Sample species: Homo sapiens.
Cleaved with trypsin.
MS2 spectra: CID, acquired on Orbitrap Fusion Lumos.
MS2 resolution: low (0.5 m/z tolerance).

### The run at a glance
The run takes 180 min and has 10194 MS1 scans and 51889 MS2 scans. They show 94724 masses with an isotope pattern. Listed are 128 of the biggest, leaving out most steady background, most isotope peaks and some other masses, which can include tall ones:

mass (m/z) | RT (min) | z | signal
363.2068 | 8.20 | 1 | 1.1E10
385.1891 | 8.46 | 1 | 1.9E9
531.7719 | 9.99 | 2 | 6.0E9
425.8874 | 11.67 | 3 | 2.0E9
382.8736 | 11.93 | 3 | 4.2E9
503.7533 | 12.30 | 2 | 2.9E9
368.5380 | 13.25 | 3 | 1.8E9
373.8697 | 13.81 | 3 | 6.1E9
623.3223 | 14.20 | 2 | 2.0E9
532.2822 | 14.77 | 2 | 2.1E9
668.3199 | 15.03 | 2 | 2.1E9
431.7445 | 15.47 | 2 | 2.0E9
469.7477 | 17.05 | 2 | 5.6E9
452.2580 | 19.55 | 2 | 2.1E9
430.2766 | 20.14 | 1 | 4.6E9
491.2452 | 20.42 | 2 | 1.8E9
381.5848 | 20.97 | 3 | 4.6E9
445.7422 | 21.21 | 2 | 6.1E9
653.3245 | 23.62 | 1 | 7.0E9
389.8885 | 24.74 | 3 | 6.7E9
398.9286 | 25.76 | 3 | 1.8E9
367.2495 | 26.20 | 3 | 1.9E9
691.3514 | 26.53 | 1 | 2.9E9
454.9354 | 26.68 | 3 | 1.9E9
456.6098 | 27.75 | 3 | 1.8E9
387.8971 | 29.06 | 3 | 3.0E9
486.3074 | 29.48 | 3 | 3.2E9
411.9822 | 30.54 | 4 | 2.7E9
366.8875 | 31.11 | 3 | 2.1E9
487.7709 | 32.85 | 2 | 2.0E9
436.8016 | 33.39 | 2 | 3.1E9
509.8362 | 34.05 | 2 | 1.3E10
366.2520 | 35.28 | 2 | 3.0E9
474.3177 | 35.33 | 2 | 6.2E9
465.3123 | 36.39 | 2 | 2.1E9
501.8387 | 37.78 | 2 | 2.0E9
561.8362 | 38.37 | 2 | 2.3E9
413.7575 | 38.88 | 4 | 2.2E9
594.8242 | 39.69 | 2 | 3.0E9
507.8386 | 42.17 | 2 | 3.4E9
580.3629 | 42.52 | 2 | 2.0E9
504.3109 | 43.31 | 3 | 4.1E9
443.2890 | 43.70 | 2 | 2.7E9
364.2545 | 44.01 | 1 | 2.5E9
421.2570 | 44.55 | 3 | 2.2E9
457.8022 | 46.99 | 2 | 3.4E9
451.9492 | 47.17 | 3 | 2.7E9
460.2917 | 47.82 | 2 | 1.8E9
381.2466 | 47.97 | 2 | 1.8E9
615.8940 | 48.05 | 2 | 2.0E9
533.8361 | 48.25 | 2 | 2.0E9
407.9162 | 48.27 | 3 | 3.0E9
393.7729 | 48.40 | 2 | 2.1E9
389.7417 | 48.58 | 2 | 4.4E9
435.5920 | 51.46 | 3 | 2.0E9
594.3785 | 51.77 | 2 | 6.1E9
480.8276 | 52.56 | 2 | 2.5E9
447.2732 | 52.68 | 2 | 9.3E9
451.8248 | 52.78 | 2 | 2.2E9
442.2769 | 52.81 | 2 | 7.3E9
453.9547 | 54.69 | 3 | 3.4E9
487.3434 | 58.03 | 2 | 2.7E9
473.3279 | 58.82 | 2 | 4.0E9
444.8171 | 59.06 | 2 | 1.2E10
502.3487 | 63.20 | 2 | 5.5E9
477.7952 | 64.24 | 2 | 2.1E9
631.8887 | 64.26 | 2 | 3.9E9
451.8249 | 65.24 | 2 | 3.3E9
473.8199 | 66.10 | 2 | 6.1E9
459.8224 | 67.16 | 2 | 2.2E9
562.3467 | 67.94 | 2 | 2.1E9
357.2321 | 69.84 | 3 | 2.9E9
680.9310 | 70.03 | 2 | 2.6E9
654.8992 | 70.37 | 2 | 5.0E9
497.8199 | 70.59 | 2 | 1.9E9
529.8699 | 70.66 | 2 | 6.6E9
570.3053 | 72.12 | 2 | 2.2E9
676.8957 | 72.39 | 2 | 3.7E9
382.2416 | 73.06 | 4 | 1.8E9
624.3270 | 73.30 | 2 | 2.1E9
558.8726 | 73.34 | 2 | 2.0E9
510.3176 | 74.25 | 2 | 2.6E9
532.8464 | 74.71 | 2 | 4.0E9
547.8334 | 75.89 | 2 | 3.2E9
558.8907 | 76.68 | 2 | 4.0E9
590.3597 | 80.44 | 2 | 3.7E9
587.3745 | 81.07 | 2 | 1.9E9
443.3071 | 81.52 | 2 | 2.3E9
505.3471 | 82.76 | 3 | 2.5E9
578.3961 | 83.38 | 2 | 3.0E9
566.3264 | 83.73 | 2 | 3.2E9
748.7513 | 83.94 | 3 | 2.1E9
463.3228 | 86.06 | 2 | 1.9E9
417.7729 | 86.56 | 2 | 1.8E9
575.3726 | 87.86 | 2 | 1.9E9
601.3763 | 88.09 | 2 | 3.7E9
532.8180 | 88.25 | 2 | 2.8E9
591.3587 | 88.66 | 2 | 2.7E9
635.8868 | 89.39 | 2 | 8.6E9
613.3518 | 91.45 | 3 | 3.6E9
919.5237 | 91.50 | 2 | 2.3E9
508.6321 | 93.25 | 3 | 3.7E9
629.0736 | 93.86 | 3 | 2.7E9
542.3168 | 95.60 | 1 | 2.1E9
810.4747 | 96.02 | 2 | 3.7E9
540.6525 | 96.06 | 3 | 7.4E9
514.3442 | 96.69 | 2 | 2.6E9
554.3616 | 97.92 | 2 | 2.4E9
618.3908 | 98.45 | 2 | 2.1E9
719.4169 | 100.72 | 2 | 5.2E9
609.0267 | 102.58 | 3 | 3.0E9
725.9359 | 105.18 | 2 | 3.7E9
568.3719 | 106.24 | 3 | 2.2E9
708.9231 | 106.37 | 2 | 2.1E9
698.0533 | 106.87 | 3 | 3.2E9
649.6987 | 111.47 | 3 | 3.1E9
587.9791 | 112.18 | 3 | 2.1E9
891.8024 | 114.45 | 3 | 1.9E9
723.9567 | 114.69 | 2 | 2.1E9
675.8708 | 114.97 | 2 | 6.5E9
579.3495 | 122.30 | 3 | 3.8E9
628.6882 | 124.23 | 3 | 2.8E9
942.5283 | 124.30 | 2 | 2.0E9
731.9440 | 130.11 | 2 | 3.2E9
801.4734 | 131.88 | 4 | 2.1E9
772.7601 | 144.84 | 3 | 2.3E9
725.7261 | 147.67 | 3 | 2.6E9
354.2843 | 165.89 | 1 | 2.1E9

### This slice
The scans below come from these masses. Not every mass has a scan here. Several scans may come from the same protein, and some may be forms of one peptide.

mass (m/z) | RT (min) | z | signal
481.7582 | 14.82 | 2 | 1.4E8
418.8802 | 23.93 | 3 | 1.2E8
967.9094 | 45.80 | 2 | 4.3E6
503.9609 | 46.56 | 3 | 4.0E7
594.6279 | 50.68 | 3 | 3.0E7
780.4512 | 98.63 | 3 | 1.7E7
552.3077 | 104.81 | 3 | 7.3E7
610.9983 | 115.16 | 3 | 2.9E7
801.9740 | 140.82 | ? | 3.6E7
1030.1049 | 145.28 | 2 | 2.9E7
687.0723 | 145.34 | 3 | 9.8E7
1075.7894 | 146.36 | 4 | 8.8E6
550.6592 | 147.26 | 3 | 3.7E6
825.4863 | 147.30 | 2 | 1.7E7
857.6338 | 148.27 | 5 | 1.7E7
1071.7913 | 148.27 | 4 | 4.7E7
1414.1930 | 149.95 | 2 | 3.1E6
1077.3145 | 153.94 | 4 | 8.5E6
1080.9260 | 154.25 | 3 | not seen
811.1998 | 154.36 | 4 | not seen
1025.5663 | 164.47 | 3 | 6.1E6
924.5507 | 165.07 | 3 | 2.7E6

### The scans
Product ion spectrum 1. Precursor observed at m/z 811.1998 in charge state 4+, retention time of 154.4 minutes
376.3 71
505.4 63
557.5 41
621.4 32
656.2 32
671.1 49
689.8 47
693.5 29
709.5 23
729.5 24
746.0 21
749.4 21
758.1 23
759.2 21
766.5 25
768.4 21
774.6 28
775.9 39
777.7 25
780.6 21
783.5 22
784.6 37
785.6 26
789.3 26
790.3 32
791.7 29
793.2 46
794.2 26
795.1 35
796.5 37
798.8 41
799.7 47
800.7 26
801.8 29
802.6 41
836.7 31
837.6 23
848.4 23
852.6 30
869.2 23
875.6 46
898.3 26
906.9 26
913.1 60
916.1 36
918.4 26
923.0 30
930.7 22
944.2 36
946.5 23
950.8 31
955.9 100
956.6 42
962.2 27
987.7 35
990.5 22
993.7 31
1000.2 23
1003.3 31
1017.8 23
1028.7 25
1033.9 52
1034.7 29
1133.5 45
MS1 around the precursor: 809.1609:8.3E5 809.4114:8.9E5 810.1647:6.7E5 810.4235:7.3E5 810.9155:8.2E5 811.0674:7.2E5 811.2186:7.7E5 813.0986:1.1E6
Explained peaks:
* 376.3 = y1 +K(tmt)
* 505.4 = y2 +E
* 848.4 = y5 +DDL
* 557.5 = b3 +(tmt)-LLT
* 784.6 = b13^2
* 955.9 = b16^2 +DNL
* 1133.5 = b19^2 +QNL
ID: (tmt)-LLTGSLEAVQVQVDNLQNLQDDLEK(tmt) as its M+1 isotope, 80%
Protein: Nesprin-1 (SYNE1, Q8NF91), if the peptide is right

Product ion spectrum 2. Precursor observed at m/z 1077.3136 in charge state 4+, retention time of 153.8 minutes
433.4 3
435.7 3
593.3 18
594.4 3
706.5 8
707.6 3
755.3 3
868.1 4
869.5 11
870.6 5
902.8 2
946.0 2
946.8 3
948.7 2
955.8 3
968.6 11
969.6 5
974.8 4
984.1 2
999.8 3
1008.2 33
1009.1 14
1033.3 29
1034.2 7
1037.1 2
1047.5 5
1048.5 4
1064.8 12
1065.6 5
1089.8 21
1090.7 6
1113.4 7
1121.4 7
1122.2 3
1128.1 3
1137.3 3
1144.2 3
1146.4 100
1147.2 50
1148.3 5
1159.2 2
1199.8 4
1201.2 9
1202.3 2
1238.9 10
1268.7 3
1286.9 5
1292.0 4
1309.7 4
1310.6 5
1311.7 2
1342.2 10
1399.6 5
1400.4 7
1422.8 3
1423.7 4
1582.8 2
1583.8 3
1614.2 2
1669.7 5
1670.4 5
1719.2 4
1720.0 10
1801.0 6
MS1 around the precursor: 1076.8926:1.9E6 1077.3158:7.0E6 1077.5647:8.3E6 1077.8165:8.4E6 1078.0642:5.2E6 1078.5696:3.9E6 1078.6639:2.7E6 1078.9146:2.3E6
Explained peaks:
* 433.4 = y2 +GK(tmt)
* 593.3 = y3 +C(cam)
* 706.5 = y4 +L
* 869.5 = y5 +Y
* 968.6 = y6 +V
* 1008.2 = y15^2
* 1064.8 = y16^2 +L
* 948.7 = b6
* 984.1 = b16^2
* 1033.3 = b17^2 +V
* 1146.4 = b19^2 +LL
* 1268.7 = b21^2 +PF
* 1342.2 = b22^2 +F
* 1801.0 = b30^2
* 594.4 = y3 13C
* 707.6 = y4 13C
* 870.6 = y5 13C
* 969.6 = y6 13C
ID: (tmt)-HLEEPLSLQ(deam)ELDTSSGVLLPFFDPDTNIVYLC(cam)GK(tmt), 65%
Protein: Coronin-1A (CORO1A, P31146), if the peptide is right

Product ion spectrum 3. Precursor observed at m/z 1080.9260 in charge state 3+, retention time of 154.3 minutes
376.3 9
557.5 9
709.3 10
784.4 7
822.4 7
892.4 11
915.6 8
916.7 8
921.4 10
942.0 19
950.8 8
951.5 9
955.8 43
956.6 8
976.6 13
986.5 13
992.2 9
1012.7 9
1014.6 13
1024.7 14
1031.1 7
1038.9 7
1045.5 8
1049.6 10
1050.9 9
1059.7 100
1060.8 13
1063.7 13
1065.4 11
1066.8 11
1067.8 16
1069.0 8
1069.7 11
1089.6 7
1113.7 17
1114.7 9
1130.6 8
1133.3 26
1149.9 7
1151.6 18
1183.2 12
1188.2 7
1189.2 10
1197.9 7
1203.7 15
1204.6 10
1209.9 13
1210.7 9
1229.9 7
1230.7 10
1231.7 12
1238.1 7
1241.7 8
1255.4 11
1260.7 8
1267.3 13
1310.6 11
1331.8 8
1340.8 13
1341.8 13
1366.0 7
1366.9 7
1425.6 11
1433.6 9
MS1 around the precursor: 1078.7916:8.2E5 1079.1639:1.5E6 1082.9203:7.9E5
Explained peaks:
* 376.3 = y1 +K(tmt)
* 976.6 = y6
* 1089.6 = y7 +L
* 1203.7 = y8 +N
* 1331.8 = y9 +Q
* 951.5 = y14^2
* 1149.9 = y18^2
* 557.5 = b3 +(tmt)-LLT
* 1014.6 = b8
* 1113.7 = b9 +V
* 1241.7 = b10 +Q
* 1340.8 = b11 +V
* 784.4 = b13^2 +QV
* 955.8 = b16^2 +DNL
* 1133.3 = b19^2 +QNL
* 1433.6 = b24^2
* 942.0 = y14-18^2
* 1067.8 = b18-18^2
* 1188.2 = b20-18^2
* 915.6 = a7
* 1114.7 = b9 13C
* 1204.6 = y8 13C
* 1341.8 = b11 13C
ID: (tmt)-LLTGSLEAVQVQVDNLQNLQDDLEK(tmt), 90%
Protein: Nesprin-1 (SYNE1, Q8NF91)

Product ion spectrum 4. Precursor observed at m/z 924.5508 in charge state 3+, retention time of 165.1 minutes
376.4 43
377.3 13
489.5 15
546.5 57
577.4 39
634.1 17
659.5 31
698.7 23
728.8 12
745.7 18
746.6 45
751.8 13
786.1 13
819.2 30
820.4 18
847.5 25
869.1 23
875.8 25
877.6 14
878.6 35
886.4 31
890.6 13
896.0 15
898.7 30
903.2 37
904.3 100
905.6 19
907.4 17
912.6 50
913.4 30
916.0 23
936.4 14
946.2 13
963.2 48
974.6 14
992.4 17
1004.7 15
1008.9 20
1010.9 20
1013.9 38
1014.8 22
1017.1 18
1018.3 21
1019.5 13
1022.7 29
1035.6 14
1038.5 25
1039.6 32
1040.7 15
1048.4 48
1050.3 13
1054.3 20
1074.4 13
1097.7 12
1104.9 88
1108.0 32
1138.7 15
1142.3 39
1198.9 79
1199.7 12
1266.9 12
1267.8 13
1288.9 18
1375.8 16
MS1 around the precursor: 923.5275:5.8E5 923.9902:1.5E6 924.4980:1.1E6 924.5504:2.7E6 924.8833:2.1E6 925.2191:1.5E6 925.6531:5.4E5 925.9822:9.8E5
Explained peaks:
* 376.4 = y1 +K(tmt)
* 489.5 = y2 +L
* 546.5 = y3 +G
* 659.5 = y4 +L
* 746.6 = y5 +S
* 847.5 = y6 +T
* 916.0 = y15^2
* 1266.9 = b10
* 698.7 = b11^2 +E
* 963.2 = b16^2
* 1013.9 = b17^2 +T
* 1142.3 = b20^2 +SLG
* 1198.9 = b21^2 +L
* 1022.7 = b8-18
* 869.1 = b14-18^2
* 1004.7 = b17-18^2
* 1048.4 = b18-18^2
* 1104.9 = b19-18^2
* 377.3 = y1 13C
ID: (tmt)-DVALVLTVLLEEETLGTSLGLK(tmt), 99%
Protein: Torsin-1A-interacting protein 1 (TOR1AIP1, Q5JTV8)

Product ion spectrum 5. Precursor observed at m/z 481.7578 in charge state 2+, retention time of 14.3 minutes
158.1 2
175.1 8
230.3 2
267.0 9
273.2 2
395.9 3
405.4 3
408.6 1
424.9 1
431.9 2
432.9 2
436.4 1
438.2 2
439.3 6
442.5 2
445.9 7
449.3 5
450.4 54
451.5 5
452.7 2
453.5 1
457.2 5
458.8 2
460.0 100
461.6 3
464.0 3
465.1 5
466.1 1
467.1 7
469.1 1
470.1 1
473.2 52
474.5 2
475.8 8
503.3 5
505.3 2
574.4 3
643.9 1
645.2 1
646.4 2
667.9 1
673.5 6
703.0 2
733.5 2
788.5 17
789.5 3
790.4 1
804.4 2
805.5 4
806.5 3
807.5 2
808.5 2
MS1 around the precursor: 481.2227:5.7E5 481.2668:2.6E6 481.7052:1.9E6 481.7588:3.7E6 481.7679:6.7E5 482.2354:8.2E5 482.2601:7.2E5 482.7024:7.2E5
Explained peaks:
* 175.1 = y1 +R
* 503.3 = b3 +(tmt)-SGE
* 574.4 = b4 +A
* 673.5 = b5 +V
* 788.5 = b6 +D
* 158.1 = y1-17
* 473.2 = prec-18^2
* 789.5 = b6 13C
ID: (tmt)-SGEAVDR, 85%
Protein: Cullin-4A (CUL4A, Q13619)

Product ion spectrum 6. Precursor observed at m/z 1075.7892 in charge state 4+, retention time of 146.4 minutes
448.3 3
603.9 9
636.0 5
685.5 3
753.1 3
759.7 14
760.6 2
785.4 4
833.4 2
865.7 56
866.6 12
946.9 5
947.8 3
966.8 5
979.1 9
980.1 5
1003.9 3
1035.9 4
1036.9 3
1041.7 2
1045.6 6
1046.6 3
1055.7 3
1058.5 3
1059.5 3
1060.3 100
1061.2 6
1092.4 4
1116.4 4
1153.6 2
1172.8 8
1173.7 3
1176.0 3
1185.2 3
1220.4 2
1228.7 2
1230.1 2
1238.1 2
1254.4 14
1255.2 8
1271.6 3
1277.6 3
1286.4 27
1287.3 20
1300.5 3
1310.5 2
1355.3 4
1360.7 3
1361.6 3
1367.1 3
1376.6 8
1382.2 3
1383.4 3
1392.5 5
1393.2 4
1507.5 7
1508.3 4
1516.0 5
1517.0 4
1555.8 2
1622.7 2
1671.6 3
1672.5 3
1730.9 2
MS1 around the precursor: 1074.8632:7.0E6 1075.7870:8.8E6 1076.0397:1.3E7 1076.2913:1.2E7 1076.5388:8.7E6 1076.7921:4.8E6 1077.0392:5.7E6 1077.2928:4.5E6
Explained peaks:
* 833.4 = y7
* 1045.6 = y9 +VL
* 759.7 = y11^2 +K(tmt)D
* 865.7 = y13^2 +PD
* 1172.8 = y18^2
* 1230.1 = y19^2 +D
* 1516.0 = y24^2
* 1671.6 = y27^2 +VPD
* 1058.5 = b7
* 636.0 = b9^2 +PD
* 979.1 = b15^2
* 1092.4 = b17^2 +LL
* 1185.2 = b18^2 +W
* 1228.7 = b19^2 +S
* 1286.4 = b20^2 +D
* 1046.6 = y9 13C
ID: (tmt)-IM(ox)RPTDVPDQGLLC(cam)DLLWSDPDK(tmt)DVLGWGENDR, 98%
Protein: Serine/threonine-protein phosphatase PP1-gamma catalytic subunit (PPP1CC, P36873)

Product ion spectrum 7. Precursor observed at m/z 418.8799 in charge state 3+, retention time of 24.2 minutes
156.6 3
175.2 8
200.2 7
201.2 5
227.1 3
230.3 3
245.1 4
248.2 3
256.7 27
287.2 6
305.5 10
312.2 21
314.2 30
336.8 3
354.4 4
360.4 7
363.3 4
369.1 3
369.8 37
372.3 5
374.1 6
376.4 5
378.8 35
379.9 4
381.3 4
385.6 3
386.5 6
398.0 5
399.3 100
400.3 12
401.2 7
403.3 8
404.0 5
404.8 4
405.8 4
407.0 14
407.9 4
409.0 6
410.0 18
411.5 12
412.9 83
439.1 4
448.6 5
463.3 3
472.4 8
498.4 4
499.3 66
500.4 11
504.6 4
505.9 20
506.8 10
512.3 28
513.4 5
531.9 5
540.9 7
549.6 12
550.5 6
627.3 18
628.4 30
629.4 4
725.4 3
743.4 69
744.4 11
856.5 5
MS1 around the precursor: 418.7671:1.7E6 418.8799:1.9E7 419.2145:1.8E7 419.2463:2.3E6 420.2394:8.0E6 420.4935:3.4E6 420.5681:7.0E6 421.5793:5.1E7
Explained peaks:
* 175.2 = y1 +R
* 312.2 = y2 +D(na)
* 498.4 = y4 +EG
* 627.3 = y5 +E
* 314.2 = y5^2
* 378.8 = y6^2 +E
* 499.3 = b2 +(tmt)-RL
* 628.4 = b3 +E
* 472.4 = b6^2 +EEG
* 540.9 = b7^2 +D(na)
* 369.8 = y6-18^2
* 412.9 = prec-18^3
* 500.4 = b2 13C
* 629.4 = b3 13C
ID: (tmt)-RLEEEGDR with a sodium ion in place of a proton (+21.982 Da); the site is not settled, 90%
Protein: Cullin-4A (CUL4A, Q13619)

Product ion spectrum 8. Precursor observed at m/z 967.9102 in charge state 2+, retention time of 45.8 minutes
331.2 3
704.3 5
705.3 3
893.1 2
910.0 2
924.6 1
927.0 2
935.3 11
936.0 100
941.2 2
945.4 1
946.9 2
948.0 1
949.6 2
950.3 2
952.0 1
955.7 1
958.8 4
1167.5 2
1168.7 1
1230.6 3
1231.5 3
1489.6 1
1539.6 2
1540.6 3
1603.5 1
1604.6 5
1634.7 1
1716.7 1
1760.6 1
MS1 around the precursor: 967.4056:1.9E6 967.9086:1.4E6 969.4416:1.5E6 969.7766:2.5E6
Explained peaks:
* 331.2 = y3 +GVR
* 1603.5 = b12
ID: (tmt)-AC(cam)GADSYEM(ox)EEDGVR as its M+1 isotope, 30%
Protein: Epidermal growth factor receptor (EGFR, P00533), if the peptide is right

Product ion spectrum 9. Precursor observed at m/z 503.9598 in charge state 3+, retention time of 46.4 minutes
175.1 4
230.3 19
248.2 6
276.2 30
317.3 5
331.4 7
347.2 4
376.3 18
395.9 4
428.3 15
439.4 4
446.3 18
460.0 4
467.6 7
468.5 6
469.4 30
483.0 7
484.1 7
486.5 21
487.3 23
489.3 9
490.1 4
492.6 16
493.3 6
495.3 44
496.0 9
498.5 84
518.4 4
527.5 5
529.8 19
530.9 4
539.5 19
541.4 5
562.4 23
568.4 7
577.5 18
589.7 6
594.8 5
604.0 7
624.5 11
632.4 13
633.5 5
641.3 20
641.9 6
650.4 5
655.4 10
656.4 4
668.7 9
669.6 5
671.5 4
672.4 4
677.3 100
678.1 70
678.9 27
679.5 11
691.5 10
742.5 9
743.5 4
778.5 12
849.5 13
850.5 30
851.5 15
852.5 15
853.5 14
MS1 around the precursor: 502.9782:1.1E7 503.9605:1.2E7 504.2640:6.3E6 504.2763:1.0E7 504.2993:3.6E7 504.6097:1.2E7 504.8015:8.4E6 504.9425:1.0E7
Explained peaks:
* 175.1 = y1 +R
* 347.2 = y3 +TA
* 541.4 = y5 +GH
* 655.4 = y6 +N
* 492.6 = y9^2 +TNL
* 527.5 = b3 +(tmt)-VVV
* 742.5 = b5 +TN
* 668.7 = b11^2
* 428.3 = b2 or b6^2
* 656.4 = y6 13C
* 743.5 = b5 13C
ID: (tmt)-VVVTNLNGHTAR, 80%
Protein: Elongator complex protein 2 (ELP2, Q6IA86), if the peptide is right

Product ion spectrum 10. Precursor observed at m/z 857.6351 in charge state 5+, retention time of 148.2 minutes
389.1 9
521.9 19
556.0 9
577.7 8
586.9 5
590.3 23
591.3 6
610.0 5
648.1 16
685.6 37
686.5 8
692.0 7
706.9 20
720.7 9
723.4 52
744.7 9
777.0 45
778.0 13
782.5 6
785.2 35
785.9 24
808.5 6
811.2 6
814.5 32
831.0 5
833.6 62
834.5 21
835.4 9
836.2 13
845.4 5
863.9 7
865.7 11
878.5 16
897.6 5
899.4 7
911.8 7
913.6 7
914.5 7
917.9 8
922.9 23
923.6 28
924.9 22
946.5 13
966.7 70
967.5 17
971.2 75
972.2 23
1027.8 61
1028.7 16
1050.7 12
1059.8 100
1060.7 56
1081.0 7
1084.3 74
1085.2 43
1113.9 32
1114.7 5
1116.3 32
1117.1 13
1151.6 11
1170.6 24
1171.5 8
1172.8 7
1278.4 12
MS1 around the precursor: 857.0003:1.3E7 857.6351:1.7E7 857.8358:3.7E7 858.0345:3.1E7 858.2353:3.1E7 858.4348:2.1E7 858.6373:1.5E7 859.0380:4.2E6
Relative to scan 6, this peptide measures about 15.99 Da lighter. Shared peaks include scan 6's y13^2 and y18^2. Shifted by that mass, divided by the ion's charge: scan 6's b15^2 to 971.2, b17^2 to 1084.3, b20^2 to 1278.4.
Explained peaks:
* 590.3 = y5
* 946.5 = y8 +LGW
* 865.7 = y13^2
* 922.9 = y14^2 +D
* 966.7 = y15^2 +S
* 1059.8 = y16^2 +W
* 706.9 = y16^3
* 1116.3 = y17^2 +L
* 744.7 = y17^3
* 1172.8 = y18^2 +L
* 521.9 = b7^2
* 692.0 = b10^2 +PDQ
* 720.7 = b11^2 +G
* 777.0 = b12^2 +L
* 913.6 = b14^2 +LC(cam)
* 971.2 = b15^2 +D
* 1027.8 = b16^2 +L
* 1084.3 = b17^2 +L
* 1278.4 = b20^2 +WSD
* 1113.9 = b25^3
* 1151.6 = b26^3 +L
* 1170.6 = b27^3 +G
* 1050.7 = y16-18^2
* 833.6 = b13^2 or y7
* 591.3 = y5 13C
ID: (tmt)-IMRPTDVPDQGLLC(cam)DLLWSDPDK(tmt)DVLGWGENDR, 99%
Protein: Serine/threonine-protein phosphatase PP1-gamma catalytic subunit (PPP1CC, P36873)

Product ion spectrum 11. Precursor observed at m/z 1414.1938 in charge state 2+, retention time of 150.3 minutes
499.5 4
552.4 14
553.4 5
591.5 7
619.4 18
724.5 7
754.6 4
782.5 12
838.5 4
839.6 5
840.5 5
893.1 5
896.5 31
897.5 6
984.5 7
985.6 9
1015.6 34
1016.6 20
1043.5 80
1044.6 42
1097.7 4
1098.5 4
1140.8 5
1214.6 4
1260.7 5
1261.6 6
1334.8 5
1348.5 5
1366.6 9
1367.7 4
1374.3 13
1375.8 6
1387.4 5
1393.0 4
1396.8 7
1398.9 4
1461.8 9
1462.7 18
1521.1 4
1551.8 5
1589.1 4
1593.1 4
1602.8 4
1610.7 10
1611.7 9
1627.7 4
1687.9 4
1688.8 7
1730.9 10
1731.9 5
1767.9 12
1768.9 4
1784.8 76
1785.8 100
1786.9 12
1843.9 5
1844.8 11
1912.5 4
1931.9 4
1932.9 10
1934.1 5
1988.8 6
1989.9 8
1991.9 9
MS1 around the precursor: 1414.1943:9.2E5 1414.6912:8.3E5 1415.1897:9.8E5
Explained peaks:
* 552.4 = y4
* 724.5 = y6 +GD
* 984.5 = y8 +FL
* 1097.7 = y9 +L
* 1260.7 = y10 +Y
* 1461.8 = y12 +SN
* 1687.9 = y14 +PE
* 1784.8 = y15 +P
* 893.1 = y15^2
* 1931.9 = y16 +F
* 619.4 = b3 +(tmt)-LFE
* 782.5 = b4 +Y
* 896.5 = b6 +GG
* 1043.5 = b7 +F
* 1366.6 = b10 +PPE
* 1730.9 = b13 +SNY
* 1843.9 = b14 +L
* 1767.9 = y15-17
* 591.5 = a3
* 754.6 = a4
* 1015.6 = a7
* 553.4 = y4 13C
* 897.5 = b6 13C
* 1044.6 = b7 13C
* 1367.7 = b10 13C
* 1731.9 = b13 13C
* 1768.9 = y15-17 13C
* 1785.8 = y15 13C
ID: (tmt)-LFEYGGFPPESNYLFLGDYVDR, 99%
Protein: Serine/threonine-protein phosphatase PP1-gamma catalytic subunit (PPP1CC, P36873) (or a close relative)

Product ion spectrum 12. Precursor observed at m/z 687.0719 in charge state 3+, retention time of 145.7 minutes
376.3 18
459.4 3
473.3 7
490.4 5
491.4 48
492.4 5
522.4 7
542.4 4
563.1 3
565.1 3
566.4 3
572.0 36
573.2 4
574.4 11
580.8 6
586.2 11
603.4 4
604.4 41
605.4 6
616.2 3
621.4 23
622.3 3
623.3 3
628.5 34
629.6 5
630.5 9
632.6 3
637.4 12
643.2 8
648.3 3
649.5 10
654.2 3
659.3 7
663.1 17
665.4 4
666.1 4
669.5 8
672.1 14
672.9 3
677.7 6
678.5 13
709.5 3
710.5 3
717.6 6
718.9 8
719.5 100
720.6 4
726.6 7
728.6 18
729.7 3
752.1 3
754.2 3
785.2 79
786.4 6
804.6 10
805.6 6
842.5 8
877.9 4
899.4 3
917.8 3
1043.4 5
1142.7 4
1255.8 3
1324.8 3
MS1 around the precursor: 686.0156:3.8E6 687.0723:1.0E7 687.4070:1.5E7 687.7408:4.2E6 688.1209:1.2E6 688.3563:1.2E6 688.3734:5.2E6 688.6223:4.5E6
Explained peaks:
* 376.3 = y1 +K(tmt)
* 491.4 = y2 +D
* 604.4 = y3 +L
* 717.6 = y4 +L
* 804.6 = y5 +S
* 917.8 = y6 +L
* 643.2 = y10^2
* 659.3 = b4
* 522.4 = b8^2
* 1142.7 = b9 +V
* 572.0 = b9^2
* 1255.8 = b10 +L
* 628.5 = b10^2
* 672.1 = b11^2 +S
* 728.6 = b12^2 +L
* 785.2 = b13^2 +L
* 842.5 = b14^2 +D
* 473.3 = y2-18
* 542.4 = b3-18
* 1324.8 = b11-18
* 663.1 = b11-18^2
* 719.5 = b12-18^2
* 492.4 = y2 13C
* 605.4 = y3 13C
ID: (tmt)-SDQVN(deam)GVLVLSLLDK(tmt), 98%
Protein: Caveolae-associated protein 1 (CAVIN1, Q6NZI2)

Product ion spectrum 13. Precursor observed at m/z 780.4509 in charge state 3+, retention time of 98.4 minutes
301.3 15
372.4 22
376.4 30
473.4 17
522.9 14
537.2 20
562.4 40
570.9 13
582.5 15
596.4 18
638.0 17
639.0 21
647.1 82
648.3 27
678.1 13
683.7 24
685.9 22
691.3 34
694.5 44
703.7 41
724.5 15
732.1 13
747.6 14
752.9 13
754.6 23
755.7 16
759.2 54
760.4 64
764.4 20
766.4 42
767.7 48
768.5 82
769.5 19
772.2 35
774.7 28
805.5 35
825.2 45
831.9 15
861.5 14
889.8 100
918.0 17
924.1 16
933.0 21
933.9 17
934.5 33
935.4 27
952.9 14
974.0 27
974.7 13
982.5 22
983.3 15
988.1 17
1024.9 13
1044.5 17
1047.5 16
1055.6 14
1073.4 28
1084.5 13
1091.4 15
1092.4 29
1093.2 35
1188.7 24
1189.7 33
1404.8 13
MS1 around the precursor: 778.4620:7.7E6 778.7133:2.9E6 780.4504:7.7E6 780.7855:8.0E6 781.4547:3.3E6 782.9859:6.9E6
Explained peaks:
* 376.4 = y1 +K(tmt)
* 562.4 = y3 +SV
* 691.3 = y4 +E
* 805.5 = y5 +N
* 934.5 = y6 +E
* 1047.5 = y7 +I
* 1044.5 = b5
* 522.9 = b5^2
* 596.4 = b6^2 +F
* 647.1 = b7^2 +T
* 703.7 = b8^2 +I
* 767.7 = b9^2 +E
* 825.2 = b10^2 +N
* 889.8 = b11^2 +E
* 933.0 = b12^2 +S
* 982.5 = b13^2 +V
* 638.0 = b7-18^2
* 694.5 = b8-18^2
* 759.2 = b9-18^2
* 924.1 = b12-18^2
* 774.7 = prec-18^3
ID: (tmt)-LK(tmt)ENTFTIENESVK(tmt), 99%
Protein: Elongator complex protein 2 (ELP2, Q6IA86)

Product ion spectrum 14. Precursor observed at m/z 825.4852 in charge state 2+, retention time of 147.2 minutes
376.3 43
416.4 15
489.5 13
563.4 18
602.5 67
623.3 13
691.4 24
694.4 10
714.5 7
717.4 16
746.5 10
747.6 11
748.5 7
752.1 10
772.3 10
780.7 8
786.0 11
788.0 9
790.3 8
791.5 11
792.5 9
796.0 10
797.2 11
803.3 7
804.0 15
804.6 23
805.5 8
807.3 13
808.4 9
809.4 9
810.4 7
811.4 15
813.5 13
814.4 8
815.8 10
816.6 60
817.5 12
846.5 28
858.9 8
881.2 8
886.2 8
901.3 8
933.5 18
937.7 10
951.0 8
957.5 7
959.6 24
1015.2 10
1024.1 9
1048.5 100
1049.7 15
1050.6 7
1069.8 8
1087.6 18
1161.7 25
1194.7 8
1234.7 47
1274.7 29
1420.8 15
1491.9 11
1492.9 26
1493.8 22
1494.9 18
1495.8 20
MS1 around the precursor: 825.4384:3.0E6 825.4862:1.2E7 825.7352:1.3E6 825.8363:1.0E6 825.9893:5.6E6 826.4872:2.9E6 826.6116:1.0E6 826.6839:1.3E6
Explained peaks:
* 376.3 = y1 +K(tmt)
* 489.5 = y2 +I
* 602.5 = y3 +L
* 717.4 = y4 +D
* 846.5 = y5 +E
* 959.6 = y6 +L
* 1087.6 = y7 +Q
* 1234.7 = y8 +F
* 416.4 = b1 +(tmt)-W
* 563.4 = b2 +F
* 691.4 = b3 +Q
* 804.6 = b4 +L
* 933.5 = b5 +E
* 1048.5 = b6 +D
* 1161.7 = b7 +L
* 1274.7 = b8 +I
* 816.6 = prec-18^2
* 805.5 = b4 13C
* 1049.7 = b6 13C
ID: (tmt)-WFQLEDLIK(tmt), 99%
Protein: Nesprin-1 (SYNE1, Q8NF91)

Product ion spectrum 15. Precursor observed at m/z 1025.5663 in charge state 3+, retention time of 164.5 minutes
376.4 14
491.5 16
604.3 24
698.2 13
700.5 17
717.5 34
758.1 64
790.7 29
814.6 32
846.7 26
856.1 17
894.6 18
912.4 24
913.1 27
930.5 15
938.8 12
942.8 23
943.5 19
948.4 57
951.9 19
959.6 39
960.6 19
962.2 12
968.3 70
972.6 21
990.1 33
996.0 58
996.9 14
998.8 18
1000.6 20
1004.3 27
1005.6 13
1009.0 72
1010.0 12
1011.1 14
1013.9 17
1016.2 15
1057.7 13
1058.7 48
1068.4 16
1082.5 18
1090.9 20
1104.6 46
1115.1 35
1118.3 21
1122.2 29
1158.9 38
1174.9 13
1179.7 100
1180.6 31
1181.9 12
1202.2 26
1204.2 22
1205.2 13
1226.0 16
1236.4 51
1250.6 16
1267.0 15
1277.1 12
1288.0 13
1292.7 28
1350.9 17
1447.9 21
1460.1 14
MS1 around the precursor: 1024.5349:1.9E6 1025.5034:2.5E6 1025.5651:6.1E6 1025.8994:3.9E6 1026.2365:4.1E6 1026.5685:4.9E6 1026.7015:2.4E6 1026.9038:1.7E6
Explained peaks:
* 376.4 = y1 +K(tmt)
* 491.5 = y2 +D
* 604.3 = y3 +L
* 717.5 = y4 +L
* 846.7 = y5 +E
* 959.6 = y6 +L
* 1058.7 = y7 +V
* 1288.0 = y9 +ND
* 1447.9 = y10 +C(cam)
* 1158.9 = b6
* 758.1 = b9^2 +LQD
* 814.6 = b10^2 +I
* 894.6 = b11^2 +C(cam)
* 951.9 = b12^2 +N
* 1009.0 = b13^2 +D
* 1115.1 = b15^2 +VL
* 1179.7 = b16^2 +E
* 1236.4 = b17^2 +L
* 1292.7 = b18^2 +L
* 700.5 = b8^2 or y4-17
* 960.6 = y6 13C
ID: (tmt)-EK(tmt)IEAELQDIC(cam)NDVLELLDK(tmt), 99%
Protein: 14-3-3 protein beta/alpha (YWHAB, P31946)

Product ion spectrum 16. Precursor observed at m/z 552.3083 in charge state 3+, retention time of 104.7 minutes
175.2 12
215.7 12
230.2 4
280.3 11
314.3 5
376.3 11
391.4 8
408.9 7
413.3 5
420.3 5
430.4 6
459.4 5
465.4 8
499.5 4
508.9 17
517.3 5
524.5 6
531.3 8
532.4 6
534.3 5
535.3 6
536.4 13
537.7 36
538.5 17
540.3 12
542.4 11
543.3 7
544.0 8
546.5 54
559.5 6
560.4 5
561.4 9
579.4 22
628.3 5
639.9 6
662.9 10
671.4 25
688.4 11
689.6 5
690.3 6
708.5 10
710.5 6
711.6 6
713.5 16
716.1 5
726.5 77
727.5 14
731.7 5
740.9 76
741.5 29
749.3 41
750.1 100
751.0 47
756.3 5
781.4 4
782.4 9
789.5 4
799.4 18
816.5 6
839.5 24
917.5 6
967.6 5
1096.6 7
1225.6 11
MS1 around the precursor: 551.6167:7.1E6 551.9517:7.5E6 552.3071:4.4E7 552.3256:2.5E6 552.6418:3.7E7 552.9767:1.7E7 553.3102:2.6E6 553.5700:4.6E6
Explained peaks:
* 175.2 = y1 +R
* 430.4 = y3 +VR
* 215.7 = y3^2
* 559.5 = y4 +E
* 280.3 = y4^2
* 688.4 = y5 +E
* 816.5 = y6 +Q
* 408.9 = y6^2
* 465.4 = y7^2 +L
* 579.4 = b3 +(tmt)-TFT
* 726.5 = b4 +F
* 839.5 = b5 +L
* 420.3 = b5^2
* 967.6 = b6 +Q
* 1096.6 = b7 +E
* 1225.6 = b8 +E
* 740.9 = b10^2 +VR
* 314.3 = y2-17
* 413.3 = y3-17
* 542.4 = y4-17
* 671.4 = y5-17
* 799.4 = y6-17
* 561.4 = b3-18
* 708.5 = b4-18
* 662.9 = y10^2 or b9^2
* 546.5 = prec-18^3
* 689.6 = y5 13C
* 727.5 = b4 13C
ID: (tmt)-TFTFLQEEVRR, 99%
Protein: V-type proton ATPase 116 kDa subunit a 3 (TCIRG1, Q13488)

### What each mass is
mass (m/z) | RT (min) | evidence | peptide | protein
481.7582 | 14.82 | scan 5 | (tmt)-SGEAVDR | CUL4A
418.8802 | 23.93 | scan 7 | (tmt)-RLEEEGDR and a sodium ion in place of a proton (+21.982 Da), position not fixed by the fragments | CUL4A
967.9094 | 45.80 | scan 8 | (tmt)-AC(cam)GADSYEM(ox)EEDGVR as its M+1 isotope (only a guess) | EGFR, if the peptide is right
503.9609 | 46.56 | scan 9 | (tmt)-VVVTNLNGHTAR (uncertain) | ELP2, if the peptide is right
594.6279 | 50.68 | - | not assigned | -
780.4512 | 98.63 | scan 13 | (tmt)-LK(tmt)ENTFTIENESVK(tmt) | ELP2
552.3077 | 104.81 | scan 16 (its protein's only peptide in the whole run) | (tmt)-TFTFLQEEVRR | TCIRG1 (rests on one peptide)
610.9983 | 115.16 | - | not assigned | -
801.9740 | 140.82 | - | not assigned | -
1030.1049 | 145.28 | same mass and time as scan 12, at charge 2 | (tmt)-SDQVN(deam)GVLVLSLLDK(tmt) | CAVIN1
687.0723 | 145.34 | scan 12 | (tmt)-SDQVN(deam)GVLVLSLLDK(tmt) | CAVIN1
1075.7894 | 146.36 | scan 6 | (tmt)-IM(ox)RPTDVPDQGLLC(cam)DLLWSDPDK(tmt)DVLGWGENDR | PPP1CC
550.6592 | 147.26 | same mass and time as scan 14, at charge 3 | (tmt)-WFQLEDLIK(tmt) | SYNE1
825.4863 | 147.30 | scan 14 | (tmt)-WFQLEDLIK(tmt) | SYNE1
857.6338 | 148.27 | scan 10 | (tmt)-IMRPTDVPDQGLLC(cam)DLLWSDPDK(tmt)DVLGWGENDR | PPP1CC
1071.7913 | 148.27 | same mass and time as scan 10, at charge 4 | (tmt)-IMRPTDVPDQGLLC(cam)DLLWSDPDK(tmt)DVLGWGENDR | PPP1CC
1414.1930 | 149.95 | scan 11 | (tmt)-LFEYGGFPPESNYLFLGDYVDR | PPP1CC (or a close relative)
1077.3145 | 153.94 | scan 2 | (tmt)-HLEEPLSLQ(deam)ELDTSSGVLLPFFDPDTNIVYLC(cam)GK(tmt) (uncertain) | CORO1A, if the peptide is right
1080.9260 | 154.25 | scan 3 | (tmt)-LLTGSLEAVQVQVDNLQNLQDDLEK(tmt) | SYNE1
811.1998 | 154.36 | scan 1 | (tmt)-LLTGSLEAVQVQVDNLQNLQDDLEK(tmt) as its M+1 isotope (uncertain) | SYNE1, if the peptide is right
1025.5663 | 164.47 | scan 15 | (tmt)-EK(tmt)IEAELQDIC(cam)NDVLELLDK(tmt) | YWHAB
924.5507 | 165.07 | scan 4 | (tmt)-DVALVLTVLLEEETLGTSLGLK(tmt) | TOR1AIP1

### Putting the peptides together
- Scans 3 and 14: 2 peptides of Nesprin-1 (SYNE1, Q8NF91). These scans cover residues 4325-4333 and 7158-7182 of its 8797 residues. Scan 1 may belong here too.
- Scans 5 and 7: 2 peptides of Cullin-4A (CUL4A, Q13619). These scans cover residues 205-211 and 266-273 of its 759 residues.
- Scans 6, 10 and 11: 2 peptides of Serine/threonine-protein phosphatase PP1-gamma catalytic subunit (PPP1CC, P36873). These scans cover residues 75-96 and 189-221 of its 323 residues. 1 of the peptides could also come from a close relative.